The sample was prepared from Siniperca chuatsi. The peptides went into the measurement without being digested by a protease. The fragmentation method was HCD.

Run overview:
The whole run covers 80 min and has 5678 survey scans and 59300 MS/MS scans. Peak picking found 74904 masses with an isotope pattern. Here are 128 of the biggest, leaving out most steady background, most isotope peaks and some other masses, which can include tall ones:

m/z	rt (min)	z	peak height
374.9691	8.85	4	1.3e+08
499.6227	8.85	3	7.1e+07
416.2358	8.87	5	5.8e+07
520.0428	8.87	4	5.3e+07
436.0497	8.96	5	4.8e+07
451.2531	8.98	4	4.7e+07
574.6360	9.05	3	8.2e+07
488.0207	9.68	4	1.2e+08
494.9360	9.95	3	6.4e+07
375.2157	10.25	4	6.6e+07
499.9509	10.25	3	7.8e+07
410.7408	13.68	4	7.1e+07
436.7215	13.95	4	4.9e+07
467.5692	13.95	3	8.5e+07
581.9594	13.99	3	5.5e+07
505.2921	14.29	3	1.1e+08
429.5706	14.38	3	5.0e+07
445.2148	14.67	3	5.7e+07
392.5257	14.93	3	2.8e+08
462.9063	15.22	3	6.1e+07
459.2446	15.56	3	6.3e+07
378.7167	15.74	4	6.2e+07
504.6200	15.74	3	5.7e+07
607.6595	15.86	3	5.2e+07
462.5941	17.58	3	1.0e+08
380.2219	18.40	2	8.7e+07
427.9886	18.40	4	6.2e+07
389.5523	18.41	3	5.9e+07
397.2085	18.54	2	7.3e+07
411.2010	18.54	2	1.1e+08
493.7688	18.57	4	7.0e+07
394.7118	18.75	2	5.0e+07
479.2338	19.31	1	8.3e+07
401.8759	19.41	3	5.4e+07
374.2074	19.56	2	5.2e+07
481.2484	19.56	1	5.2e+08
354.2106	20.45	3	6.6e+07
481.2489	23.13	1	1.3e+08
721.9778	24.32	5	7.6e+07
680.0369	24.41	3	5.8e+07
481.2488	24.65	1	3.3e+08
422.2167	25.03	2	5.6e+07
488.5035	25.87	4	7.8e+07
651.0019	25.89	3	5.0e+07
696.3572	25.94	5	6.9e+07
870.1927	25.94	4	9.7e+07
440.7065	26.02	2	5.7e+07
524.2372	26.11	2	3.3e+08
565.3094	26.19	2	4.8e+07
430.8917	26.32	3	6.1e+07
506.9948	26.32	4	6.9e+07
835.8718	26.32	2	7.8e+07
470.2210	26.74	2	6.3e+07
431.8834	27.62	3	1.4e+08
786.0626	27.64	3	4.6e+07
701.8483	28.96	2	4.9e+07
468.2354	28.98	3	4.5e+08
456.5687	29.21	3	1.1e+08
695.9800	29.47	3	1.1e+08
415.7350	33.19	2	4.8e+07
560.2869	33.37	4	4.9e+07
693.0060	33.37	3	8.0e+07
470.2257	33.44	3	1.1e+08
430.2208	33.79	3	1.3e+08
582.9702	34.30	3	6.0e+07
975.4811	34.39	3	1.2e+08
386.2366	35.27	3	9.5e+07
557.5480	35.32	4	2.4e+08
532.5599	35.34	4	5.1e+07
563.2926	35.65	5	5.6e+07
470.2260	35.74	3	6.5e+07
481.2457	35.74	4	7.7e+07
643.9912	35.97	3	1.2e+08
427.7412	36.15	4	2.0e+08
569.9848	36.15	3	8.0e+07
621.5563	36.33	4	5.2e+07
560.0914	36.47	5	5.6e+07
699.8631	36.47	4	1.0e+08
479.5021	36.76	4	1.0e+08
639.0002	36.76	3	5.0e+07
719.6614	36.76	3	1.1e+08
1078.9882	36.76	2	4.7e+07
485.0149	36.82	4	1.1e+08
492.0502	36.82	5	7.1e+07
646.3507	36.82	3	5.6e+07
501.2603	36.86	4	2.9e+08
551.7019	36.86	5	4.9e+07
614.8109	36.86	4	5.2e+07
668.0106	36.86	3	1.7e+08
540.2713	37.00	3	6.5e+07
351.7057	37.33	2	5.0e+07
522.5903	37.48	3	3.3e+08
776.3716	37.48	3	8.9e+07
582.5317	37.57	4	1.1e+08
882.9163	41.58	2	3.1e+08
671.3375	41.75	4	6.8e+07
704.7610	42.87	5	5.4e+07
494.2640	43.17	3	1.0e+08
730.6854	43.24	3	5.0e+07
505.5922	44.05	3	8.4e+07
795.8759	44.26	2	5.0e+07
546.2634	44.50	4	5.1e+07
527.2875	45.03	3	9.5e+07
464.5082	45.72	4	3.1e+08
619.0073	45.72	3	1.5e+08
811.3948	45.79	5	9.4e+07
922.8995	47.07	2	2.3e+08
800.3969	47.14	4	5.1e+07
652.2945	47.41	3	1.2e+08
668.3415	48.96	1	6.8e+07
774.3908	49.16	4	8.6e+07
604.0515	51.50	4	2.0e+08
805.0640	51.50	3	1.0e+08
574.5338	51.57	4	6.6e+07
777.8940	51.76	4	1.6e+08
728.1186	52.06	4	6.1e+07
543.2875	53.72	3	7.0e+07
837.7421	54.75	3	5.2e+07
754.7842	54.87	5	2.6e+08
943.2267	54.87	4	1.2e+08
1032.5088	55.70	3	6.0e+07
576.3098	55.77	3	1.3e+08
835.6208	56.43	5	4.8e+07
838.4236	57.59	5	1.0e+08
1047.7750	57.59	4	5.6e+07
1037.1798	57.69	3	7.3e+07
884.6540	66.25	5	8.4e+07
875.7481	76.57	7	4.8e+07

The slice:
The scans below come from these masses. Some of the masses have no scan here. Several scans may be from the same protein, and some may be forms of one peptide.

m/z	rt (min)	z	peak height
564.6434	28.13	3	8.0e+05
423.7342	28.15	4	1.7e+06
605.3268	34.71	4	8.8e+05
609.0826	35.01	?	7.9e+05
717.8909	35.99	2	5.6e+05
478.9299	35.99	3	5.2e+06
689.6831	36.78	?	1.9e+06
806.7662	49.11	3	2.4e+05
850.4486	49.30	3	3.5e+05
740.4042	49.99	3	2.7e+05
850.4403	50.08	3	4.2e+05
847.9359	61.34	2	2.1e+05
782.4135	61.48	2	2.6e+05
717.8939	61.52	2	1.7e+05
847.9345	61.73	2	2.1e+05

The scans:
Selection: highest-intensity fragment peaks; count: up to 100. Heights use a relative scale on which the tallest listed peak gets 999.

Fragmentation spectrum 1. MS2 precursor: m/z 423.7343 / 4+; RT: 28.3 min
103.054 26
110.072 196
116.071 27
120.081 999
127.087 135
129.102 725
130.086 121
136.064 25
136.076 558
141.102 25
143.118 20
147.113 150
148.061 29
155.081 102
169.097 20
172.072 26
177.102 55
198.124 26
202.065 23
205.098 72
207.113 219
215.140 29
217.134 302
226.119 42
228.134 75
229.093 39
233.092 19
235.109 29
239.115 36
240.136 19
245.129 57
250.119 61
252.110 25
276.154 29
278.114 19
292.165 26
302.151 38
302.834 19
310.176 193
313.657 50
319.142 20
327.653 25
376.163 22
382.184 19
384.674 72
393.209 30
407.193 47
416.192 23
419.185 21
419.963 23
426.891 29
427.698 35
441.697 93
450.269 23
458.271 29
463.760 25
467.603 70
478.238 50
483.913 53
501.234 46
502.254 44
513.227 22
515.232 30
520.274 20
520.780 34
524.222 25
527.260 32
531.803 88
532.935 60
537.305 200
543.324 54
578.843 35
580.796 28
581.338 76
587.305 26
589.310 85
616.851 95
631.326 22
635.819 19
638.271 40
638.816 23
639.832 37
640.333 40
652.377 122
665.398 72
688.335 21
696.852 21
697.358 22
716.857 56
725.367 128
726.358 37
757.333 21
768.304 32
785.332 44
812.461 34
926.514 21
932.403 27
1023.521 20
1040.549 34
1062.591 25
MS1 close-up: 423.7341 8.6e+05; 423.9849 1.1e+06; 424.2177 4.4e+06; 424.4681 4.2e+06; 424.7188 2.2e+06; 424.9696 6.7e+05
Fragment matches: 136.076 = immonium Y | 148.061 = y_1 | 207.113 = a_2 | 235.109 = b_2 | 276.154 = y_2 | 450.269 = y_7^2 | 467.603 = y_12^3 | 502.254 = y_4 | 531.803 = y_8^2 | 581.338 = y_9^2 | 616.851 = y_10^2 | 652.377 = y_11^2 | 1062.591 = b_10
Peptide: AYGPAAVYLRKPEKE
Estimated confidence: firm, 99%
Source protein: Fast skeletal muscle myosin heavy chain isoform 3 (G0YU50, Siniperca chuatsi)
Another precursor seems to contribute: PFGNTHNNFKLNYK (4+), giving 147.113 = y_1 | 245.129 = b_2 | 302.151 = b_3 | 310.176 = y_2 | 416.192 = b_4 | 537.305 = y_4 | 665.398 = y_5 | 926.514 = y_7 | 1040.549 = y_8

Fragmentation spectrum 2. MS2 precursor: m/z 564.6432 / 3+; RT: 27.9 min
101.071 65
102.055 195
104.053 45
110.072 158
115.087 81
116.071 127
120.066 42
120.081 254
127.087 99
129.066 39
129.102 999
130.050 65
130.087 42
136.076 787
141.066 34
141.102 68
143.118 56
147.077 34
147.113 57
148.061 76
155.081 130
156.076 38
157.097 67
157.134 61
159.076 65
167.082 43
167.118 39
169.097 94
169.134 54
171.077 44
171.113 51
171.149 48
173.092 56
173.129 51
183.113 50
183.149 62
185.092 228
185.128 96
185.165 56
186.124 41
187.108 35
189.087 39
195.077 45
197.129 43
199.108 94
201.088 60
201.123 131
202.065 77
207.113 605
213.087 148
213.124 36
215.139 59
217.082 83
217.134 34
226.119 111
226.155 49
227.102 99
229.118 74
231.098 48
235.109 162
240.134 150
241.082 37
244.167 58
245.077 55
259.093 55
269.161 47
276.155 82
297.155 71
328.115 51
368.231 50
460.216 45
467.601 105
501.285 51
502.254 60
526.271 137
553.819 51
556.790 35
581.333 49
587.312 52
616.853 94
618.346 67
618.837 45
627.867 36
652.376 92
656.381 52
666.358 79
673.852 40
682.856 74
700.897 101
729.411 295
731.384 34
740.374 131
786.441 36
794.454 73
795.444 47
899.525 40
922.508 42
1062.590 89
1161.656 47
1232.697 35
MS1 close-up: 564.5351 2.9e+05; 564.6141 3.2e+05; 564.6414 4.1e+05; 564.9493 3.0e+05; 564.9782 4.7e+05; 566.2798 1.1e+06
Same neutral mass as scan 1, in a different charge state and at about the same time. Shared peaks include that scan's b_10, y_1, y_2, y_4, y_9^2, y_10^2, y_11^2 and y_12^3.
Fragment matches: 102.055 = immonium E | 130.050 = y_1-18 | 136.076 = immonium Y | 148.061 = y_1 | 207.113 = a_2 | 226.119 = GPA internal | 235.109 = b_2 | 240.134 = PAA internal | 276.155 = y_2 | 297.155 = GPAA internal | 460.216 = b_5 | 467.601 = y_12^3 | 502.254 = y_4 | 581.333 = y_9^2 | 616.853 = y_10^2 | 652.376 = y_11^2 | 700.897 = y_12^2 | 729.411 = y_13^2 | 786.441 = y_6 | 899.525 = y_7 | 1062.590 = b_10 | 1161.656 = y_9 | 1232.697 = y_10
Peptide: AYGPAAVYLRKPEKE
Estimated confidence: firm, 99%
Source protein: Fast skeletal muscle myosin heavy chain isoform 3 (G0YU50, Siniperca chuatsi)

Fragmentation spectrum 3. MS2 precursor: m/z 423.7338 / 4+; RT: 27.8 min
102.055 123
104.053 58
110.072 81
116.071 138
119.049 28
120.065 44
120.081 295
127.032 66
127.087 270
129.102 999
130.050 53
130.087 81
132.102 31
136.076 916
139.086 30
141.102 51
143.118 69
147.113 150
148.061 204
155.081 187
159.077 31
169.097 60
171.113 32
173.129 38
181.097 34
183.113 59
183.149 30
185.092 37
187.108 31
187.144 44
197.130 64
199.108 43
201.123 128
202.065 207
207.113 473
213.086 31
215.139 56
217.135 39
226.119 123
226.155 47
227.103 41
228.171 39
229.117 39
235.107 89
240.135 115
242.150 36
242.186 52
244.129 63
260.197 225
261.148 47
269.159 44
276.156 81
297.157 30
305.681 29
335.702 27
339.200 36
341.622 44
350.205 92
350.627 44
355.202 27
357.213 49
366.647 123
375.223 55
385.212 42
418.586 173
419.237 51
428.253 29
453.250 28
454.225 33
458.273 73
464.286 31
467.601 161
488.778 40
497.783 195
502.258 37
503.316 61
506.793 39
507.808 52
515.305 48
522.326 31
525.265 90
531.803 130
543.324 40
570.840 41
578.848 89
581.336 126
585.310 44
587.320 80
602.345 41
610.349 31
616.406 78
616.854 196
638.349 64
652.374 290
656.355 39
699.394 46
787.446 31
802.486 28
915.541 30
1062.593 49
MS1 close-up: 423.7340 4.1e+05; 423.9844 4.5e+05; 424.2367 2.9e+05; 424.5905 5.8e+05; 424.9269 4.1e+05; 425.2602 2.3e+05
Same neutral mass as scan 2, at another charge and at about the same time. Recurring here: that scan's b_2, y_1, y_2, y_4, y_9^2, y_10^2, y_11^2 and y_12^3.
Fragment matches: 102.055 = immonium E | 130.050 = y_1-18 | 136.076 = immonium Y | 148.061 = y_1 | 207.113 = a_2 | 226.119 = GPA internal | 235.107 = b_2 | 240.135 = PAA internal | 242.150 = AAV internal | 276.156 = y_2 | 297.157 = GPAA internal | 339.200 = PAAV internal | 385.212 = y_6-17^2 | 419.237 = parent-18^4 | 467.601 = y_12^3 | 502.258 = y_4 | 531.803 = y_8^2 | 581.336 = y_9^2 | 587.320 = b_11-17^2 | 616.854 = y_10^2 | 652.374 = y_11^2
Peptide: AYGPAAVYLRKPEKE
Estimated confidence: firm, 99%
Source protein: Fast skeletal muscle myosin heavy chain isoform 3 (G0YU50, Siniperca chuatsi)

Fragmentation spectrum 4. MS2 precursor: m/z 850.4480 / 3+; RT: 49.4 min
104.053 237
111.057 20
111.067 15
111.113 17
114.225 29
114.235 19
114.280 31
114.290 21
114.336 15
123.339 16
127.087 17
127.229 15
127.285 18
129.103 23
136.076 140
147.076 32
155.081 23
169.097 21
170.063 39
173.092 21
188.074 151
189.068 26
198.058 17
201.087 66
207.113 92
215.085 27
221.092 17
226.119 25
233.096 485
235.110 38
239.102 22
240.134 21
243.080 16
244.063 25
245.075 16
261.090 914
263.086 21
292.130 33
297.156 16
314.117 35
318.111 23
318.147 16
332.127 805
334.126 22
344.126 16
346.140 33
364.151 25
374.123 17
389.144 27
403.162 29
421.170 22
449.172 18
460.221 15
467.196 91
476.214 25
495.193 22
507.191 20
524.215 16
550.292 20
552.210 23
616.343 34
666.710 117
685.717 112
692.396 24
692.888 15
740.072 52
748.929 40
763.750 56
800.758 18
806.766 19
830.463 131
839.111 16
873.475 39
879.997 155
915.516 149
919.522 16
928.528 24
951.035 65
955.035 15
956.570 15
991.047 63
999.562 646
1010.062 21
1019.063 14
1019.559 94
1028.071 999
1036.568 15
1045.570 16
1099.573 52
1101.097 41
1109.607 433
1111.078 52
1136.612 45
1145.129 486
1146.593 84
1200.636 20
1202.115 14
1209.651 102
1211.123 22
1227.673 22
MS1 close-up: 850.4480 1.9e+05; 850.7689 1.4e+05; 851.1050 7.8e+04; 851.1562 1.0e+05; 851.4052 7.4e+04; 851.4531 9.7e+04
Fragment matches: 104.053 = immonium M | 127.087 = GP-28 internal | 136.076 = immonium Y | 147.076 = y_1 | 155.081 = GP internal | 169.097 = PA internal | 201.087 = y_2-17 | 207.113 = AY-28 internal | 221.092 = YG internal | 226.119 = GPA internal | 233.096 = a_2 | 235.110 = AY internal | 240.134 = PAA internal | 243.080 = b_2-18 | 261.090 = b_2 | 292.130 = AYG internal | 297.156 = GPAA internal | 314.117 = b_3-18 | 318.147 = YGP internal | 332.127 = b_3 | 346.140 = EAY-18 internal | 364.151 = EAY internal | 421.170 = EAYG internal | 467.196 = a_4 | 495.193 = b_4 | 524.215 = a_5 | 550.292 = y_9^2 | 552.210 = b_5 | 616.343 = y_5 | 692.396 = y_11^2 | 740.072 = y_19^3 | 748.929 = y_12^2 | 763.750 = y_20^3 | 806.766 = y_21^3 | 830.463 = y_13^2 | 873.475 = y_7 | 879.997 = y_14^2 | 915.516 = y_15^2 | 951.035 = y_16^2 | 991.047 = y_17-17^2 | 999.562 = y_17^2 | 1019.063 = y_18-18^2 | 1019.559 = y_18-17^2 | 1028.071 = y_18^2 | 1099.573 = y_9 | 1101.097 = y_19-17^2 | 1109.607 = y_19^2 | 1136.612 = y_20-17^2 | 1145.129 = y_20^2 | 1200.636 = y_21-18^2 | 1209.651 = y_21^2 | 1227.673 = y_10
Peptide: MEAYGPAAVYLRKPEKERIEAQ
Estimated confidence: firm, 99%
Source protein: Fast skeletal muscle myosin heavy chain isoform 3 (G0YU50, Siniperca chuatsi)

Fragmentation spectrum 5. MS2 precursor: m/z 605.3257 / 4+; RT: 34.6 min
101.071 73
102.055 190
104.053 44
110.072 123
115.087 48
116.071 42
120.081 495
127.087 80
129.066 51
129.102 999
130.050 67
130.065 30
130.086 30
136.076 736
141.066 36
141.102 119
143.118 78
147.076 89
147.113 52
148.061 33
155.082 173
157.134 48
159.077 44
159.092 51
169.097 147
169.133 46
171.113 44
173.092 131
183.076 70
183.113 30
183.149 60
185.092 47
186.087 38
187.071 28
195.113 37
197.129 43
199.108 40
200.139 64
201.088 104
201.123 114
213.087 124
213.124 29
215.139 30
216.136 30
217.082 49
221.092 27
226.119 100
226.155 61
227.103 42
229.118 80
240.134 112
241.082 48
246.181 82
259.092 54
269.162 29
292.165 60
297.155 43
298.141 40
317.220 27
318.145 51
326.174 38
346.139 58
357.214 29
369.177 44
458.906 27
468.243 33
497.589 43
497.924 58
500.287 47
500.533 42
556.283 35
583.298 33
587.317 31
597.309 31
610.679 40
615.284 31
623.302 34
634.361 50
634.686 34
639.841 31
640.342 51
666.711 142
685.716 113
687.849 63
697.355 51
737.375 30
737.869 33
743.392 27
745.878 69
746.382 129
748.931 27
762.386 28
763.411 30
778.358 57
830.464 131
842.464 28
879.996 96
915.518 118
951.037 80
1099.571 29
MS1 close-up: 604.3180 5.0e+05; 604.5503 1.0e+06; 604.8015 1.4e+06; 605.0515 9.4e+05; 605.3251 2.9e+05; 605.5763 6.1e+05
Relative to scan 4, the neutral mass is about 131.05 Da lighter. The peaks in common include scan 4's y_1, y_9, y_12^2, y_13^2, y_14^2, y_15^2 and y_16^2.
Fragment matches: 101.071 = immonium Q | 102.055 = a_1 | 129.066 = y_1-18 | 130.050 = y_1-17 | 136.076 = immonium Y | 147.076 = y_1 | 173.092 = a_2 | 183.076 = b_2-18 | 201.088 = b_2 | 226.119 = GPA internal | 240.134 = PAA internal | 297.155 = GPAA internal | 318.145 = YGP internal | 346.139 = b_3-18 | 610.679 = y_15^3 | 634.361 = y_16^3 | 640.342 = PEKER internal | 666.711 = y_17^3 | 685.716 = y_18^3 | 748.931 = y_12^2 | 830.464 = y_13^2 | 879.996 = y_14^2 | 915.518 = y_15^2 | 951.037 = y_16^2 | 1099.571 = y_9
Peptide: EAYGPAAVYLRKPEKERIEAQ
Estimated confidence: firm, 99%
Source protein: Fast skeletal muscle myosin heavy chain isoform 3 (G0YU50, Siniperca chuatsi)

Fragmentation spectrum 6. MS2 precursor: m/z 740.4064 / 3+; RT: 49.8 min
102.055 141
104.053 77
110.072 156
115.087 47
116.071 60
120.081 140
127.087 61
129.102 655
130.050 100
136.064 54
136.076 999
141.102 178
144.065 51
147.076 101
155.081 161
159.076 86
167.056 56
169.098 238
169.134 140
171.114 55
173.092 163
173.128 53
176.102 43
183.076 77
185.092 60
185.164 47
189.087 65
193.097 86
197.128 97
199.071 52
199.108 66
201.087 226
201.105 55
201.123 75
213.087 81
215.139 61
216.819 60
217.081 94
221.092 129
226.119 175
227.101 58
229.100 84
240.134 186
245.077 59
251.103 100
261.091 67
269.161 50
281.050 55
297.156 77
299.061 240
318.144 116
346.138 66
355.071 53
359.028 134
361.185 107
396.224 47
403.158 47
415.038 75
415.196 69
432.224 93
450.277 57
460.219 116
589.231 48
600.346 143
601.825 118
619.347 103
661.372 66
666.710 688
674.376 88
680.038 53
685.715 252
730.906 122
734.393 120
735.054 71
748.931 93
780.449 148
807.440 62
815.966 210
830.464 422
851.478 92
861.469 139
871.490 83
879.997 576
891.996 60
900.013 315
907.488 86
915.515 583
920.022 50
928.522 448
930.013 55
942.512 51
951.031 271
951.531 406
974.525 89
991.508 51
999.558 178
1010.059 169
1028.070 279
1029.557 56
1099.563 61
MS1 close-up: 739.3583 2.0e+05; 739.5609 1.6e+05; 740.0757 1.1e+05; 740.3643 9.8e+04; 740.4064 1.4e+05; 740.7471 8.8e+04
Relative to scan 5, this peptide measures about 199.08 Da lighter. Shared peaks include that scan's b_2. Shifted by that mass, divided by the ion's charge: scan 5's y_14^2 to 780.449 (y_12^2 here), y_15^2 to 815.966 (y_13^2 here), y_18^3 to 619.347 (y_16^3 here).
Fragment matches: 102.055 = a_1 | 130.050 = y_1-18 | 136.076 = immonium Y | 173.092 = a_2 | 183.076 = b_2-18 | 201.087 = b_2 | 226.119 = GPA internal | 240.134 = PAA internal | 297.156 = GPAA internal | 318.144 = YGP internal | 346.138 = b_3-18 | 403.158 = b_4-18 | 619.347 = y_16^3 | 674.376 = y_5 | 730.906 = y_11^2 | 734.393 = parent-18^3 | 780.449 = y_12^2 | 815.966 = y_13^2 | 851.478 = y_14^2 | 900.013 = y_15^2 | 928.522 = y_16^2 | 1010.059 = y_17^2
Peptide: EAYGPAAVYLRKPEKERIE
Estimated confidence: good, 90%
Source protein: Fast skeletal muscle myosin heavy chain isoform 3 (G0YU50, Siniperca chuatsi)

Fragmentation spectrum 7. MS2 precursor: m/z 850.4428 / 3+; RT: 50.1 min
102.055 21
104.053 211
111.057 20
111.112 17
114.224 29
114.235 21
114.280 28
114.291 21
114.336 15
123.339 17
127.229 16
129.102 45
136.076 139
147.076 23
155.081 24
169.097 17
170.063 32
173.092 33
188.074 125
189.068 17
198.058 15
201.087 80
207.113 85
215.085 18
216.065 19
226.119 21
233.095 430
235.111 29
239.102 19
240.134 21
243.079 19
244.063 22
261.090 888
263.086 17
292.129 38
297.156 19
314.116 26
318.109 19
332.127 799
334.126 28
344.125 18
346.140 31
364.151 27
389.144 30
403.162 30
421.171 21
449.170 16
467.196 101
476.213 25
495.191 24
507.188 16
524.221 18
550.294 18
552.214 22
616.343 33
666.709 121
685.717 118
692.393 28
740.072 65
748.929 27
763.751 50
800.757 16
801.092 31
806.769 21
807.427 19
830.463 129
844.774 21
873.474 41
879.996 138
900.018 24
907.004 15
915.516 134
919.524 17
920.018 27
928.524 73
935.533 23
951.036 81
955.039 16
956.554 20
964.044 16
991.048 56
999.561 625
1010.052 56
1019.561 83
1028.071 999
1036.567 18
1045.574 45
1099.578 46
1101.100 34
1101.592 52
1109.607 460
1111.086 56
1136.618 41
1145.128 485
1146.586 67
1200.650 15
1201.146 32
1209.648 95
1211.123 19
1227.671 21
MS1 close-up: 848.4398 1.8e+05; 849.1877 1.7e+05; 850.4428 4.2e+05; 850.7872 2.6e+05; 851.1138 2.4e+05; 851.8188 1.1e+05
The same precursor as scan 4. Shared peaks include scan 4's y_17^2, y_18^2, y_19^2, y_19^3, y_20^2, y_20^3, y_21^2 and y_21^3.
Fragment matches: 102.055 = immonium E | 104.053 = immonium M | 136.076 = immonium Y | 147.076 = y_1 | 155.081 = GP internal | 169.097 = PA internal | 201.087 = y_2-17 | 226.119 = GPA internal | 233.095 = a_2 | 240.134 = PAA internal | 243.079 = b_2-18 | 261.090 = b_2 | 292.129 = AYG internal | 297.156 = GPAA internal | 314.116 = b_3-18 | 332.127 = b_3 | 346.140 = EAY-18 internal | 364.151 = EAY internal | 421.171 = EAYG internal | 467.196 = a_4 | 495.191 = b_4 | 524.221 = a_5 | 550.294 = y_9^2 | 552.214 = b_5 | 616.343 = y_5 | 692.393 = y_11^2 | 740.072 = y_19^3 | 748.929 = y_12^2 | 763.751 = y_20^3 | 806.769 = y_21^3 | 830.463 = y_13^2 | 844.774 = parent-17^3 | 873.474 = y_7 | 879.996 = y_14^2 | 907.004 = y_15-17^2 | 915.516 = y_15^2 | 951.036 = y_16^2 | 991.048 = y_17-17^2 | 999.561 = y_17^2 | 1019.561 = y_18-17^2 | 1028.071 = y_18^2 | 1099.578 = y_9 | 1101.100 = y_19-17^2 | 1101.592 = y_19-17^2 13C | 1109.607 = y_19^2 | 1136.618 = y_20-17^2 | 1145.128 = y_20^2 | 1200.650 = y_21-18^2 | 1201.146 = y_21-18^2 13C | 1209.648 = y_21^2 | 1227.671 = y_10
Peptide: MEAYGPAAVYLRKPEKERIEAQ
Estimated confidence: firm, 99%
Source protein: Fast skeletal muscle myosin heavy chain isoform 3 (G0YU50, Siniperca chuatsi)

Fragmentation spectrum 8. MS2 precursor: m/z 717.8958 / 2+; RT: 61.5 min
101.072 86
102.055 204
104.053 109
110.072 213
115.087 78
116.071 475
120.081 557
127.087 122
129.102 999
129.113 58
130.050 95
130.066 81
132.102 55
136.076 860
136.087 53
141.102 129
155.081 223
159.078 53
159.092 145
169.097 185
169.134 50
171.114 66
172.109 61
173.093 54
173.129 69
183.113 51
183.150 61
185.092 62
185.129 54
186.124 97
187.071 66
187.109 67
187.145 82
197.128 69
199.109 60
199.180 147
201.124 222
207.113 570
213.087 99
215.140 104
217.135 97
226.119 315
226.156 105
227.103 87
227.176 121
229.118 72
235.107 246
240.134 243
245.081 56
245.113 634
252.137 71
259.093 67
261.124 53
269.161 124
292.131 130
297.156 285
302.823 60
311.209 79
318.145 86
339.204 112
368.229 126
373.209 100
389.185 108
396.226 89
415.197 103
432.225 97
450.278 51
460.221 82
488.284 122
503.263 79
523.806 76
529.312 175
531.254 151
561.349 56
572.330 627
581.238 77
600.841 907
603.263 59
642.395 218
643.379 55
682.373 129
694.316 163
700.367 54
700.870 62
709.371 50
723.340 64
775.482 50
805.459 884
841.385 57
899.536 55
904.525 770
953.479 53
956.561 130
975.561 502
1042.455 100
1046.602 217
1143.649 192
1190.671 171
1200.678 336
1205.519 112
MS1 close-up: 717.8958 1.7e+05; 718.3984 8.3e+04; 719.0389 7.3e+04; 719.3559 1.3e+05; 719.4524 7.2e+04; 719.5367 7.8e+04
Relative to scan 3, the neutral mass is about 257.13 Da lighter. Shared peaks include scan 3's b_2. Shifted by that mass, divided by the ion's charge: scan 3's y_10^2 to 488.284 (y_8^2 here), y_11^2 to 523.806 (y_9^2 here).
Fragment matches: 102.055 = immonium E | 127.087 = GP-28 internal | 129.113 = immonium R | 130.050 = y_1-18 | 136.076 = immonium Y | 141.102 = PA-28 internal | 155.081 = GP internal | 169.097 = PA internal | 171.114 = AV internal | 207.113 = a_2 | 226.119 = GPA internal | 226.156 = KP internal | 227.103 = y_2-18 | 235.107 = b_2 | 240.134 = PAA internal | 245.113 = y_2 | 292.131 = b_3 | 297.156 = GPAA internal | 318.145 = YGP internal | 339.204 = PAAV internal | 373.209 = y_3 | 389.185 = b_4 | 432.225 = a_5 | 460.221 = b_5 | 488.284 = y_8^2 | 503.263 = a_6 | 523.806 = y_9^2 | 529.312 = y_4 | 531.254 = b_6 | 561.349 = YLRK internal | 572.330 = y_10^2 | 600.841 = y_11^2 | 642.395 = y_5 | 682.373 = y_12^2 | 709.371 = parent-17^2 | 805.459 = y_6 | 904.525 = y_7 | 975.561 = y_8 | 1046.602 = y_9 | 1143.649 = y_10 | 1190.671 = b_11 | 1200.678 = y_11
Peptide: AYGPAAVYLRKPE
Estimated confidence: firm, 99%
Source protein: Fast skeletal muscle myosin heavy chain isoform 3 (G0YU50, Siniperca chuatsi)

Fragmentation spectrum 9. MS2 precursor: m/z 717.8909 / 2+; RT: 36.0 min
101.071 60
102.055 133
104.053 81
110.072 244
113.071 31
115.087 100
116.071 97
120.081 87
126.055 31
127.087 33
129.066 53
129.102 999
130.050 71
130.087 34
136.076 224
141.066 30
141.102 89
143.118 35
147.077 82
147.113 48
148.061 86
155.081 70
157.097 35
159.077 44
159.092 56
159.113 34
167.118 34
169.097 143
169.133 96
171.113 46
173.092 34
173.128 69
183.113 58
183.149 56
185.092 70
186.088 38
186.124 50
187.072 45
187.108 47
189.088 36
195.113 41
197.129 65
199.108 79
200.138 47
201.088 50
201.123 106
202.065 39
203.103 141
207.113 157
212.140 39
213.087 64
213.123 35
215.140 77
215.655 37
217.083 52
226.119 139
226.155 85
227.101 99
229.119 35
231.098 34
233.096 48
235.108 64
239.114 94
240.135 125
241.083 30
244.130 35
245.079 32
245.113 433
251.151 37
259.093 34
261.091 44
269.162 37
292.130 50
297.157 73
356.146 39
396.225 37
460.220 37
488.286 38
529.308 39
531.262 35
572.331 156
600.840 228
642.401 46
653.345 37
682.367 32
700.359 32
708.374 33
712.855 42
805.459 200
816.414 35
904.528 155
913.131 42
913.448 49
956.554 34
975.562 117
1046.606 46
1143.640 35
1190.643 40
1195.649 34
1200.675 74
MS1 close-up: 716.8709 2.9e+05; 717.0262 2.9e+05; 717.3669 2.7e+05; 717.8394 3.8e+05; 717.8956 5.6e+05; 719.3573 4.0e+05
The same precursor as scan 8, but 26 min earlier. Shared peaks include scan 8's y_8, y_8^2, y_9, y_10, y_10^2, y_11, y_11^2 and y_12^2.
Fragment matches: 102.055 = immonium E | 130.050 = y_1-18 | 136.076 = immonium Y | 148.061 = y_1 | 207.113 = a_2 | 226.119 = GPA internal | 227.101 = y_2-18 | 235.108 = b_2 | 240.135 = PAA internal | 245.113 = y_2 | 292.130 = b_3 | 297.157 = GPAA internal | 460.220 = b_5 | 488.286 = y_8^2 | 529.308 = y_4 | 531.262 = b_6 | 572.331 = y_10^2 | 600.840 = y_11^2 | 642.401 = y_5 | 682.367 = y_12^2 | 805.459 = y_6 | 904.528 = y_7 | 975.562 = y_8 | 1046.606 = y_9 | 1143.640 = y_10 | 1200.675 = y_11
Peptide: AYGPAAVYLRKPE
Estimated confidence: firm, 99%
Source protein: Fast skeletal muscle myosin heavy chain isoform 3 (G0YU50, Siniperca chuatsi)

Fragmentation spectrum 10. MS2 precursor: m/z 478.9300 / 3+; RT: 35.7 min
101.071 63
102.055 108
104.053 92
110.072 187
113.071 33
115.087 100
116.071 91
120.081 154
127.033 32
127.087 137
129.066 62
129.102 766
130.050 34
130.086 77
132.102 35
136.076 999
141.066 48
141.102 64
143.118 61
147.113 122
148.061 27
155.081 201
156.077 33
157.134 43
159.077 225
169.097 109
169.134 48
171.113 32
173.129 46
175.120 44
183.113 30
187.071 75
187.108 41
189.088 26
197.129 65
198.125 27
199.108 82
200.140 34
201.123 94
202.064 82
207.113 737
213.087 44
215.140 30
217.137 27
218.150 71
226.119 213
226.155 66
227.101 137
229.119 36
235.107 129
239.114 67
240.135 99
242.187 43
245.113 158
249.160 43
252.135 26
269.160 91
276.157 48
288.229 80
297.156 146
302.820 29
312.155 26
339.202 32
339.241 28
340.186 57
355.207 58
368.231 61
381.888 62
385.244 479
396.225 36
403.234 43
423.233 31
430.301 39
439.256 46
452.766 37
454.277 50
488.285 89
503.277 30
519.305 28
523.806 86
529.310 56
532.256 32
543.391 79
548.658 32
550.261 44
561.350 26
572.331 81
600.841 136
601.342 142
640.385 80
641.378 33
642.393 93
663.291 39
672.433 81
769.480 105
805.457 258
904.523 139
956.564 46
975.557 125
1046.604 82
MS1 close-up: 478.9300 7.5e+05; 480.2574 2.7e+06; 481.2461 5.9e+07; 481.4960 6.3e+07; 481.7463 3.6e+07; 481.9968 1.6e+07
The same neutral mass as scan 9, in a different charge state and at about the same time. Shared peaks include that scan's y_5, y_6, y_7, y_8, y_8^2, y_9, y_10^2 and y_11^2.
Fragment matches: 102.055 = immonium E | 130.050 = y_1-18 | 136.076 = immonium Y | 148.061 = y_1 | 187.108 = y_3^2 | 207.113 = a_2 | 226.119 = GPA internal | 227.101 = y_2-18 | 235.107 = b_2 | 240.135 = PAA internal | 245.113 = y_2 | 297.156 = GPAA internal | 339.202 = PAAV internal | 381.888 = y_10^3 | 403.234 = y_6^2 | 452.766 = y_7^2 | 488.285 = y_8^2 | 523.806 = y_9^2 | 529.310 = y_4 | 561.350 = YLRK internal | 572.331 = y_10^2 | 600.841 = y_11^2 | 601.342 = y_11^2 13C | 642.393 = y_5 | 805.457 = y_6 | 904.523 = y_7 | 975.557 = y_8 | 1046.604 = y_9
Peptide: AYGPAAVYLRKPE
Estimated confidence: firm, 99%
Source protein: Fast skeletal muscle myosin heavy chain isoform 3 (G0YU50, Siniperca chuatsi)

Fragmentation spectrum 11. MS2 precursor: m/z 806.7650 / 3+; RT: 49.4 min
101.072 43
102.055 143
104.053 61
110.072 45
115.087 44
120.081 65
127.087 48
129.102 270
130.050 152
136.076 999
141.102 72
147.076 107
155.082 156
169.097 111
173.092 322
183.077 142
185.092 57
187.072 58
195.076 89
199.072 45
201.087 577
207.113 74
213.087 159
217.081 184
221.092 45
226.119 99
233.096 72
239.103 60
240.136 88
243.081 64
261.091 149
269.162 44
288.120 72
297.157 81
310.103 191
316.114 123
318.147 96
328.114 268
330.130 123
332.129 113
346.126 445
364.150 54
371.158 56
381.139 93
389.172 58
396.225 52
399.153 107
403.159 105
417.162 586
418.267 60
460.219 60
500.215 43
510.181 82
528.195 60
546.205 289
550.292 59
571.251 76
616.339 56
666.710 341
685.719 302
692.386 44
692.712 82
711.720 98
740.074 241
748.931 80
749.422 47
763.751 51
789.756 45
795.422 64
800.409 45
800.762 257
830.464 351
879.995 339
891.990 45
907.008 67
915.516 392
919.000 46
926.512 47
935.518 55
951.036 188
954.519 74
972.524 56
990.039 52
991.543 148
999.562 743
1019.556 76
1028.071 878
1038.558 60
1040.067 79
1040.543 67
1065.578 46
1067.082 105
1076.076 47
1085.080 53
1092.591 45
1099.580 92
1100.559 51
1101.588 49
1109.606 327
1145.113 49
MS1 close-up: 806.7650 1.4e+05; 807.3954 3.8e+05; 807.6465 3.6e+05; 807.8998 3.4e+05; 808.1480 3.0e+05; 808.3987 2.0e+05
The same neutral mass as scan 5, at another charge, but 15 min later. The peaks in common include scan 5's y_1, y_9, y_12^2, y_13^2, y_14^2, y_15^2, y_16^2 and y_18^3.
Fragment matches: 101.072 = immonium Q | 102.055 = a_1 | 127.087 = GP-28 internal | 130.050 = y_1-17 | 136.076 = immonium Y | 141.102 = PA-28 internal | 147.076 = y_1 | 155.082 = GP internal | 169.097 = PA internal | 173.092 = a_2 | 183.077 = b_2-18 | 201.087 = b_2 | 221.092 = YG internal | 226.119 = GPA internal | 240.136 = PAA internal | 297.157 = GPAA internal | 318.147 = YGP internal | 330.130 = y_3-17 | 364.150 = b_3 | 403.159 = b_4-18 | 500.215 = b_5-18 | 550.292 = y_9^2 | 571.251 = b_6-18 | 616.339 = y_5 | 685.719 = y_18^3 | 692.386 = y_11^2 | 740.074 = y_19^3 | 748.931 = y_12^2 | 763.751 = y_20^3 | 800.762 = parent-18^3 | 830.464 = y_13^2 | 879.995 = y_14^2 | 907.008 = y_15-17^2 | 915.516 = y_15^2 | 951.036 = y_16^2 | 999.562 = y_17^2 | 1019.556 = y_18-17^2 | 1028.071 = y_18^2 | 1099.580 = y_9 | 1109.606 = y_19^2 | 1145.113 = y_20^2
Peptide: EAYGPAAVYLRKPEKERIEAQ
Estimated confidence: firm, 99%
Source protein: Fast skeletal muscle myosin heavy chain isoform 3 (G0YU50, Siniperca chuatsi)

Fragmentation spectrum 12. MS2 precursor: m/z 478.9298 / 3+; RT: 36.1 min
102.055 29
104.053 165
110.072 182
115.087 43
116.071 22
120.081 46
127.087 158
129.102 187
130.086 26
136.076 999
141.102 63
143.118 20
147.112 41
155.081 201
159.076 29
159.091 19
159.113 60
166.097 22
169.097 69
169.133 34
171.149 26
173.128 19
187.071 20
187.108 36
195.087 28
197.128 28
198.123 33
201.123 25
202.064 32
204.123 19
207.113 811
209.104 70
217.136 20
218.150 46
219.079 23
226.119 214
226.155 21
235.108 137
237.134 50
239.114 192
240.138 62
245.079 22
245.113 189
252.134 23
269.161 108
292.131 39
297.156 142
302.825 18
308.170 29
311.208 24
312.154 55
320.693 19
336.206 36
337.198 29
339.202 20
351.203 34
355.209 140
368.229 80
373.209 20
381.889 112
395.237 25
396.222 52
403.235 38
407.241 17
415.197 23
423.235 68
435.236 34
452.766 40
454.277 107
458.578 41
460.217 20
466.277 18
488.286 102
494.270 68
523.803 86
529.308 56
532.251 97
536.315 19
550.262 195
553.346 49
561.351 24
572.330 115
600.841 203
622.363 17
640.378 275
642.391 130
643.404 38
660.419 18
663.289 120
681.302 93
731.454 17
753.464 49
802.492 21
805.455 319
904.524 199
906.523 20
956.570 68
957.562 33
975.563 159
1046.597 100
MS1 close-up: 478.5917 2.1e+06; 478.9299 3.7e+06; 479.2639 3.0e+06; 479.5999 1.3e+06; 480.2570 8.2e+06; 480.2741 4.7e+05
Same neutral mass as scan 9, at another charge and at about the same time. Recurring here: scan 9's y_5, y_6, y_7, y_8, y_8^2, y_9, y_10^2 and y_11^2.
Fragment matches: 102.055 = immonium E | 127.087 = GP-28 internal | 136.076 = immonium Y | 141.102 = PA-28 internal | 155.081 = GP internal | 169.097 = PA internal | 187.108 = y_3^2 | 207.113 = a_2 | 226.119 = GPA internal | 226.155 = KP internal | 235.108 = b_2 | 245.113 = y_2 | 292.131 = b_3 | 297.156 = GPAA internal | 339.202 = PAAV internal | 373.209 = y_3 | 381.889 = y_10^3 | 403.235 = y_6^2 | 452.766 = y_7^2 | 460.217 = b_5 | 488.286 = y_8^2 | 523.803 = y_9^2 | 529.308 = y_4 | 561.351 = YLRK internal | 572.330 = y_10^2 | 600.841 = y_11^2 | 642.391 = y_5 | 805.455 = y_6 | 904.524 = y_7 | 975.563 = y_8 | 1046.597 = y_9
Peptide: AYGPAAVYLRKPE
Estimated confidence: firm, 99%
Source protein: Fast skeletal muscle myosin heavy chain isoform 3 (G0YU50, Siniperca chuatsi)

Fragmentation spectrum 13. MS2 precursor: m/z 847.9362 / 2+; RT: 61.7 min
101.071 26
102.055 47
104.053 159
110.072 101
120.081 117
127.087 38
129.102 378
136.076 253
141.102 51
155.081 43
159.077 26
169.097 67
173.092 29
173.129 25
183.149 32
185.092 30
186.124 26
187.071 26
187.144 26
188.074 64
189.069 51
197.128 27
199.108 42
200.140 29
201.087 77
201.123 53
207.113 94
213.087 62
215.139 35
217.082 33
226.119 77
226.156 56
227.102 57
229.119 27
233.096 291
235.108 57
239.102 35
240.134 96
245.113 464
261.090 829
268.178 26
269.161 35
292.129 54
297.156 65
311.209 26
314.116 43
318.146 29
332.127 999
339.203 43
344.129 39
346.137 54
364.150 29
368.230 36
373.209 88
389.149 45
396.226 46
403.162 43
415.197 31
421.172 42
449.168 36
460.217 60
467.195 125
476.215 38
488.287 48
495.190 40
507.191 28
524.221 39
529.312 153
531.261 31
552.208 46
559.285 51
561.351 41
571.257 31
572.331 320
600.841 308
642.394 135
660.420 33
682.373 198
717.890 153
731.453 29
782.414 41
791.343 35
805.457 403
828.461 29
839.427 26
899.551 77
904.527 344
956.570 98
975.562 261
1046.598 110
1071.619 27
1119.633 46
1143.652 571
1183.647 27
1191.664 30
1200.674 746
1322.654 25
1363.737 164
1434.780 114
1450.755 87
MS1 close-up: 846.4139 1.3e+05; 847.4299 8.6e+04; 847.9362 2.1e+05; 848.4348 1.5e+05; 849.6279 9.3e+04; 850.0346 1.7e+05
Compared with scan 8, this peptide measures about 260.08 Da heavier. The peaks in common include that scan's y_8, y_8^2, y_9, y_10, y_10^2, y_11, y_11^2 and y_12^2. Shifted by that mass: that scan's b_2 to 495.190 (b_4 here), b_3 to 552.208 (b_5 here), b_6 to 791.343 (b_8 here), b_11 to 1450.755 (b_13 here).
Fragment matches: 102.055 = immonium E | 104.053 = immonium M | 127.087 = GP-28 internal | 136.076 = immonium Y | 141.102 = PA-28 internal | 155.081 = GP internal | 169.097 = PA internal | 173.092 = EA-28 internal | 201.087 = EA internal | 207.113 = AY-28 internal | 226.119 = GPA internal | 226.156 = KP internal | 227.102 = y_2-18 | 233.096 = a_2 | 235.108 = AY internal | 240.134 = PAA internal | 245.113 = y_2 | 261.090 = b_2 | 292.129 = AYG internal | 297.156 = GPAA internal | 314.116 = b_3-18 | 318.146 = YGP internal | 332.127 = b_3 | 339.203 = PAAV internal | 346.137 = EAY-18 internal | 364.150 = EAY internal | 373.209 = y_3 | 421.172 = EAYG internal | 467.195 = a_4 | 488.287 = y_8^2 | 495.190 = b_4 | 524.221 = a_5 | 529.312 = y_4 | 552.208 = b_5 | 561.351 = YLRK internal | 572.331 = y_10^2 | 600.841 = y_11^2 | 642.394 = y_5 | 682.373 = y_12^2 | 717.890 = y_13^2 | 782.414 = y_14^2 | 791.343 = b_8 | 805.457 = y_6 | 839.427 = parent-17^2 | 904.527 = y_7 | 975.562 = y_8 | 1046.598 = y_9 | 1143.652 = y_10 | 1183.647 = y_11-17 | 1200.674 = y_11 | 1322.654 = b_12 | 1363.737 = y_12 | 1434.780 = y_13 | 1450.755 = b_13
Peptide: MEAYGPAAVYLRKPE
Estimated confidence: firm, 99%
Source protein: Fast skeletal muscle myosin heavy chain isoform 3 (G0YU50, Siniperca chuatsi)

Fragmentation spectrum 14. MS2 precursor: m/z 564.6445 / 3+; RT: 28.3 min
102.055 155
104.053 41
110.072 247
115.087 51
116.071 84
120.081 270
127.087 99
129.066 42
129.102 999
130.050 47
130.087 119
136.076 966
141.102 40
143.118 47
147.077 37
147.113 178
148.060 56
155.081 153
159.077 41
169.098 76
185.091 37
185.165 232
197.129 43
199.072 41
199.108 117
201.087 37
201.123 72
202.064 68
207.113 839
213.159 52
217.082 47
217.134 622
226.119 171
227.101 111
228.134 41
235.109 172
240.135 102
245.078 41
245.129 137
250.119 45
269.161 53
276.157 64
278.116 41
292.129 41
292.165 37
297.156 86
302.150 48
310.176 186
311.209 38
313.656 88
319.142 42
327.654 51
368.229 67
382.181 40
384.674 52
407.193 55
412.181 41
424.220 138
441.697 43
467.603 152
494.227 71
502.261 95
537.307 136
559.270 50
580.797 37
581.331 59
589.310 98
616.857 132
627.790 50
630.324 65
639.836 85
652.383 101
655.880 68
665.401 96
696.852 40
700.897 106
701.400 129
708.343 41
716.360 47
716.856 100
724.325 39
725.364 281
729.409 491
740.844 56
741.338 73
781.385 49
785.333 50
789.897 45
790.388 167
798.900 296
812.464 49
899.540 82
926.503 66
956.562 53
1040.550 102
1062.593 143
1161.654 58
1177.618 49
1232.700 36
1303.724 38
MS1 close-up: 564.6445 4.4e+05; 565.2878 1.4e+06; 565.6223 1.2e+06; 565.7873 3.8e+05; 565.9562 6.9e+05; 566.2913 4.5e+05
The same neutral mass as scan 1, at another charge and at about the same time. Shared peaks include scan 1's b_2, b_10, y_1, y_2, y_9^2, y_10^2, y_11^2 and y_12^3.
Fragment matches: 102.055 = immonium E | 130.050 = y_1-18 | 136.076 = immonium Y | 148.060 = y_1 | 207.113 = a_2 | 226.119 = GPA internal | 235.109 = b_2 | 240.135 = PAA internal | 276.157 = y_2 | 292.129 = b_3 | 297.156 = GPAA internal | 467.603 = y_12^3 | 581.331 = y_9^2 | 616.857 = y_10^2 | 630.324 = b_7 | 652.383 = y_11^2 | 700.897 = y_12^2 | 701.400 = y_12^2 13C | 729.409 = y_13^2 | 899.540 = y_7 | 1062.593 = b_10 | 1161.654 = y_9 | 1232.700 = y_10 | 1303.724 = y_11
Peptide: AYGPAAVYLRKPEKE
Estimated confidence: firm, 99%
Source protein: Fast skeletal muscle myosin heavy chain isoform 3 (G0YU50, Siniperca chuatsi)
Another precursor seems to contribute: PFGNTHNNFKLNYK (3+), giving 147.113 = y_1 | 245.129 = b_2 | 302.150 = b_3 | 310.176 = y_2 | 424.220 = y_3 | 537.307 = y_4 | 665.401 = y_5 | 812.464 = y_6 | 926.503 = y_7 | 1040.550 = y_8 | 1177.618 = y_9

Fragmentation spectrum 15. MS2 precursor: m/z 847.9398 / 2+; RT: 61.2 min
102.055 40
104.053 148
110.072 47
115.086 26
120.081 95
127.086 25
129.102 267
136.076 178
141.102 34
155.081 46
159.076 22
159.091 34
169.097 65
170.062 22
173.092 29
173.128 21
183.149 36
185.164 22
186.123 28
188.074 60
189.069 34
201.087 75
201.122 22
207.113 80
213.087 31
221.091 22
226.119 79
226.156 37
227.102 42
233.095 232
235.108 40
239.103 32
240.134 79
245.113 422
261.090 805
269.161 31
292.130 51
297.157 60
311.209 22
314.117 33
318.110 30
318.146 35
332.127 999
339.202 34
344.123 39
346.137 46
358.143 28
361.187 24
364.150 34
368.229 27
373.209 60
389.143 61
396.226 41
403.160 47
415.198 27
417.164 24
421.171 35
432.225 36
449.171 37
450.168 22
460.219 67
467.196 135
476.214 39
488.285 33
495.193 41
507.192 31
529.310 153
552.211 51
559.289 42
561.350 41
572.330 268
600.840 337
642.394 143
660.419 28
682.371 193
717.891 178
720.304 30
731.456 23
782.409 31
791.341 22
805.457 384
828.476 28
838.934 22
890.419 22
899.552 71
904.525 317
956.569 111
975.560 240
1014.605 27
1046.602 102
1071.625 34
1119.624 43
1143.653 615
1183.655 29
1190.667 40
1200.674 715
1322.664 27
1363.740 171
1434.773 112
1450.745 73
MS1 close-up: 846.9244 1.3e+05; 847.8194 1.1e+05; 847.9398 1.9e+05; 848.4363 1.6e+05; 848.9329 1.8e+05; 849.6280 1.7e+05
Same precursor as scan 13 and at about the same time. Shared peaks include that scan's y_10^2, y_11, y_11^2, y_12, y_12^2, y_13, y_13^2 and y_14^2.
Fragment matches: 102.055 = immonium E | 104.053 = immonium M | 127.086 = GP-28 internal | 136.076 = immonium Y | 141.102 = PA-28 internal | 155.081 = GP internal | 169.097 = PA internal | 173.092 = EA-28 internal | 201.087 = EA internal | 207.113 = AY-28 internal | 221.091 = YG internal | 226.119 = GPA internal | 226.156 = KP internal | 227.102 = y_2-18 | 233.095 = a_2 | 235.108 = AY internal | 240.134 = PAA internal | 245.113 = y_2 | 261.090 = b_2 | 292.130 = AYG internal | 297.157 = GPAA internal | 314.117 = b_3-18 | 318.146 = YGP internal | 332.127 = b_3 | 339.202 = PAAV internal | 364.150 = EAY internal | 373.209 = y_3 | 421.171 = EAYG internal | 467.196 = a_4 | 488.285 = y_8^2 | 495.193 = b_4 | 529.310 = y_4 | 552.211 = b_5 | 561.350 = YLRK internal | 572.330 = y_10^2 | 600.840 = y_11^2 | 642.394 = y_5 | 682.371 = y_12^2 | 717.891 = y_13^2 | 720.304 = b_7 | 782.409 = y_14^2 | 791.341 = b_8 | 805.457 = y_6 | 838.934 = parent-18^2 | 904.525 = y_7 | 975.560 = y_8 | 1046.602 = y_9 | 1143.653 = y_10 | 1183.655 = y_11-17 | 1200.674 = y_11 | 1322.664 = b_12 | 1363.740 = y_12 | 1434.773 = y_13 | 1450.745 = b_13
Peptide: MEAYGPAAVYLRKPE
Estimated confidence: good, 90%
Source protein: Fast skeletal muscle myosin heavy chain isoform 3 (G0YU50, Siniperca chuatsi)

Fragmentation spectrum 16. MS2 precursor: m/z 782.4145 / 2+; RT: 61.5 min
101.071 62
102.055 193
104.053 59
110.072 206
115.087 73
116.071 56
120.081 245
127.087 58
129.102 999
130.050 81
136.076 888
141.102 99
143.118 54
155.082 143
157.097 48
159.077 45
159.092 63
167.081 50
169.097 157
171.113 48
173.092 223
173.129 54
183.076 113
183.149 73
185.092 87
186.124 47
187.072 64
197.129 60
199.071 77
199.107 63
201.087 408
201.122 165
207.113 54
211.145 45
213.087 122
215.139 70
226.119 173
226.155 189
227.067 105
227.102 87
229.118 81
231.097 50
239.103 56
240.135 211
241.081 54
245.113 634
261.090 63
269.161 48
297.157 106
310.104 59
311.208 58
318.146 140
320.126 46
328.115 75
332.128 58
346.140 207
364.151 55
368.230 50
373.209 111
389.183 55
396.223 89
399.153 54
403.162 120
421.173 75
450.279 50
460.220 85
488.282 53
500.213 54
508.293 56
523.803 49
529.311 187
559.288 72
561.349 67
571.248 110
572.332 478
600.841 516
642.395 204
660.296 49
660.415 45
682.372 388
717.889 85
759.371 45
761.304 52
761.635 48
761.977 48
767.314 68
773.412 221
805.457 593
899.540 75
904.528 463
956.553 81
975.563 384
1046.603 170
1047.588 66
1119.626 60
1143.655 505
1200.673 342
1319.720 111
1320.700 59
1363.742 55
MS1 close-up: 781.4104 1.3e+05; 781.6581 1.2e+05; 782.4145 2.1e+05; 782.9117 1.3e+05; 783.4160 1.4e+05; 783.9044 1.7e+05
Relative to scan 8, this peptide measures about 129.04 Da heavier. The peaks in common include that scan's y_8^2, y_9, y_9^2, y_10, y_10^2, y_11, y_11^2 and y_12^2. Moved by the same mass: that scan's b_2 to 364.151 (b_3 here), b_3 to 421.173 (b_4 here), b_6 to 660.296 (b_7 here), b_11 to 1319.720 (b_12 here).
Fragment matches: 102.055 = a_1 | 127.087 = GP-28 internal | 130.050 = y_1-18 | 136.076 = immonium Y | 141.102 = PA-28 internal | 143.118 = AV-28 internal | 155.082 = GP internal | 169.097 = PA internal | 171.113 = AV internal | 173.092 = a_2 | 183.076 = b_2-18 | 201.087 = b_2 | 226.119 = GPA internal | 226.155 = KP internal | 227.102 = y_2-18 | 240.135 = PAA internal | 245.113 = y_2 | 297.157 = GPAA internal | 318.146 = YGP internal | 346.140 = b_3-18 | 364.151 = b_3 | 373.209 = y_3 | 389.183 = AYGP internal | 403.162 = b_4-18 | 421.173 = b_4 | 488.282 = y_8^2 | 500.213 = b_5-18 | 523.803 = y_9^2 | 529.311 = y_4 | 561.349 = YLRK internal | 571.248 = b_6-18 | 572.332 = y_10^2 | 600.841 = y_11^2 | 642.395 = y_5 | 660.296 = b_7 | 682.372 = y_12^2 | 717.889 = y_13^2 | 759.371 = b_8 | 773.412 = parent-18^2 | 805.457 = y_6 | 904.528 = y_7 | 975.563 = y_8 | 1046.603 = y_9 | 1143.655 = y_10 | 1200.673 = y_11 | 1319.720 = b_12 | 1363.742 = y_12
Peptide: EAYGPAAVYLRKPE
Estimated confidence: firm, 99%
Source protein: Fast skeletal muscle myosin heavy chain isoform 3 (G0YU50, Siniperca chuatsi)

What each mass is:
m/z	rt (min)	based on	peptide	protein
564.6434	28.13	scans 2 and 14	AYGPAAVYLRKPEKE	Fast skeletal muscle myosin heavy chain isoform 3 (G0YU50)
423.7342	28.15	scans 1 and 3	AYGPAAVYLRKPEKE	Fast skeletal muscle myosin heavy chain isoform 3 (G0YU50)
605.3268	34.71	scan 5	EAYGPAAVYLRKPEKERIEAQ	Fast skeletal muscle myosin heavy chain isoform 3 (G0YU50)
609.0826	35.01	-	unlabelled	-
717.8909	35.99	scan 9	AYGPAAVYLRKPE	Fast skeletal muscle myosin heavy chain isoform 3 (G0YU50)
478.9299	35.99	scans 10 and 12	AYGPAAVYLRKPE	Fast skeletal muscle myosin heavy chain isoform 3 (G0YU50)
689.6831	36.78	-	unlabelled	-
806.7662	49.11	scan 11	EAYGPAAVYLRKPEKERIEAQ	Fast skeletal muscle myosin heavy chain isoform 3 (G0YU50)
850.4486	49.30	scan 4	MEAYGPAAVYLRKPEKERIEAQ	Fast skeletal muscle myosin heavy chain isoform 3 (G0YU50)
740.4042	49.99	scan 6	EAYGPAAVYLRKPEKERIE	Fast skeletal muscle myosin heavy chain isoform 3 (G0YU50)
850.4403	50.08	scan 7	MEAYGPAAVYLRKPEKERIEAQ	Fast skeletal muscle myosin heavy chain isoform 3 (G0YU50)
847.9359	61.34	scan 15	MEAYGPAAVYLRKPE	Fast skeletal muscle myosin heavy chain isoform 3 (G0YU50)
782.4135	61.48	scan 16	EAYGPAAVYLRKPE	Fast skeletal muscle myosin heavy chain isoform 3 (G0YU50)
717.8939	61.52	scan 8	AYGPAAVYLRKPE	Fast skeletal muscle myosin heavy chain isoform 3 (G0YU50)
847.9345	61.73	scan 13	MEAYGPAAVYLRKPE	Fast skeletal muscle myosin heavy chain isoform 3 (G0YU50)

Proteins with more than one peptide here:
- Scans 1, 2, 3, 4, 5, 6, 7, 8, 9, 10, 11, 12, 13, 14, 15 and 16: 7 peptides of Fast skeletal muscle myosin heavy chain isoform 3 (G0YU50, Siniperca chuatsi). These scans cover residues 7-28 of its 1937 residues.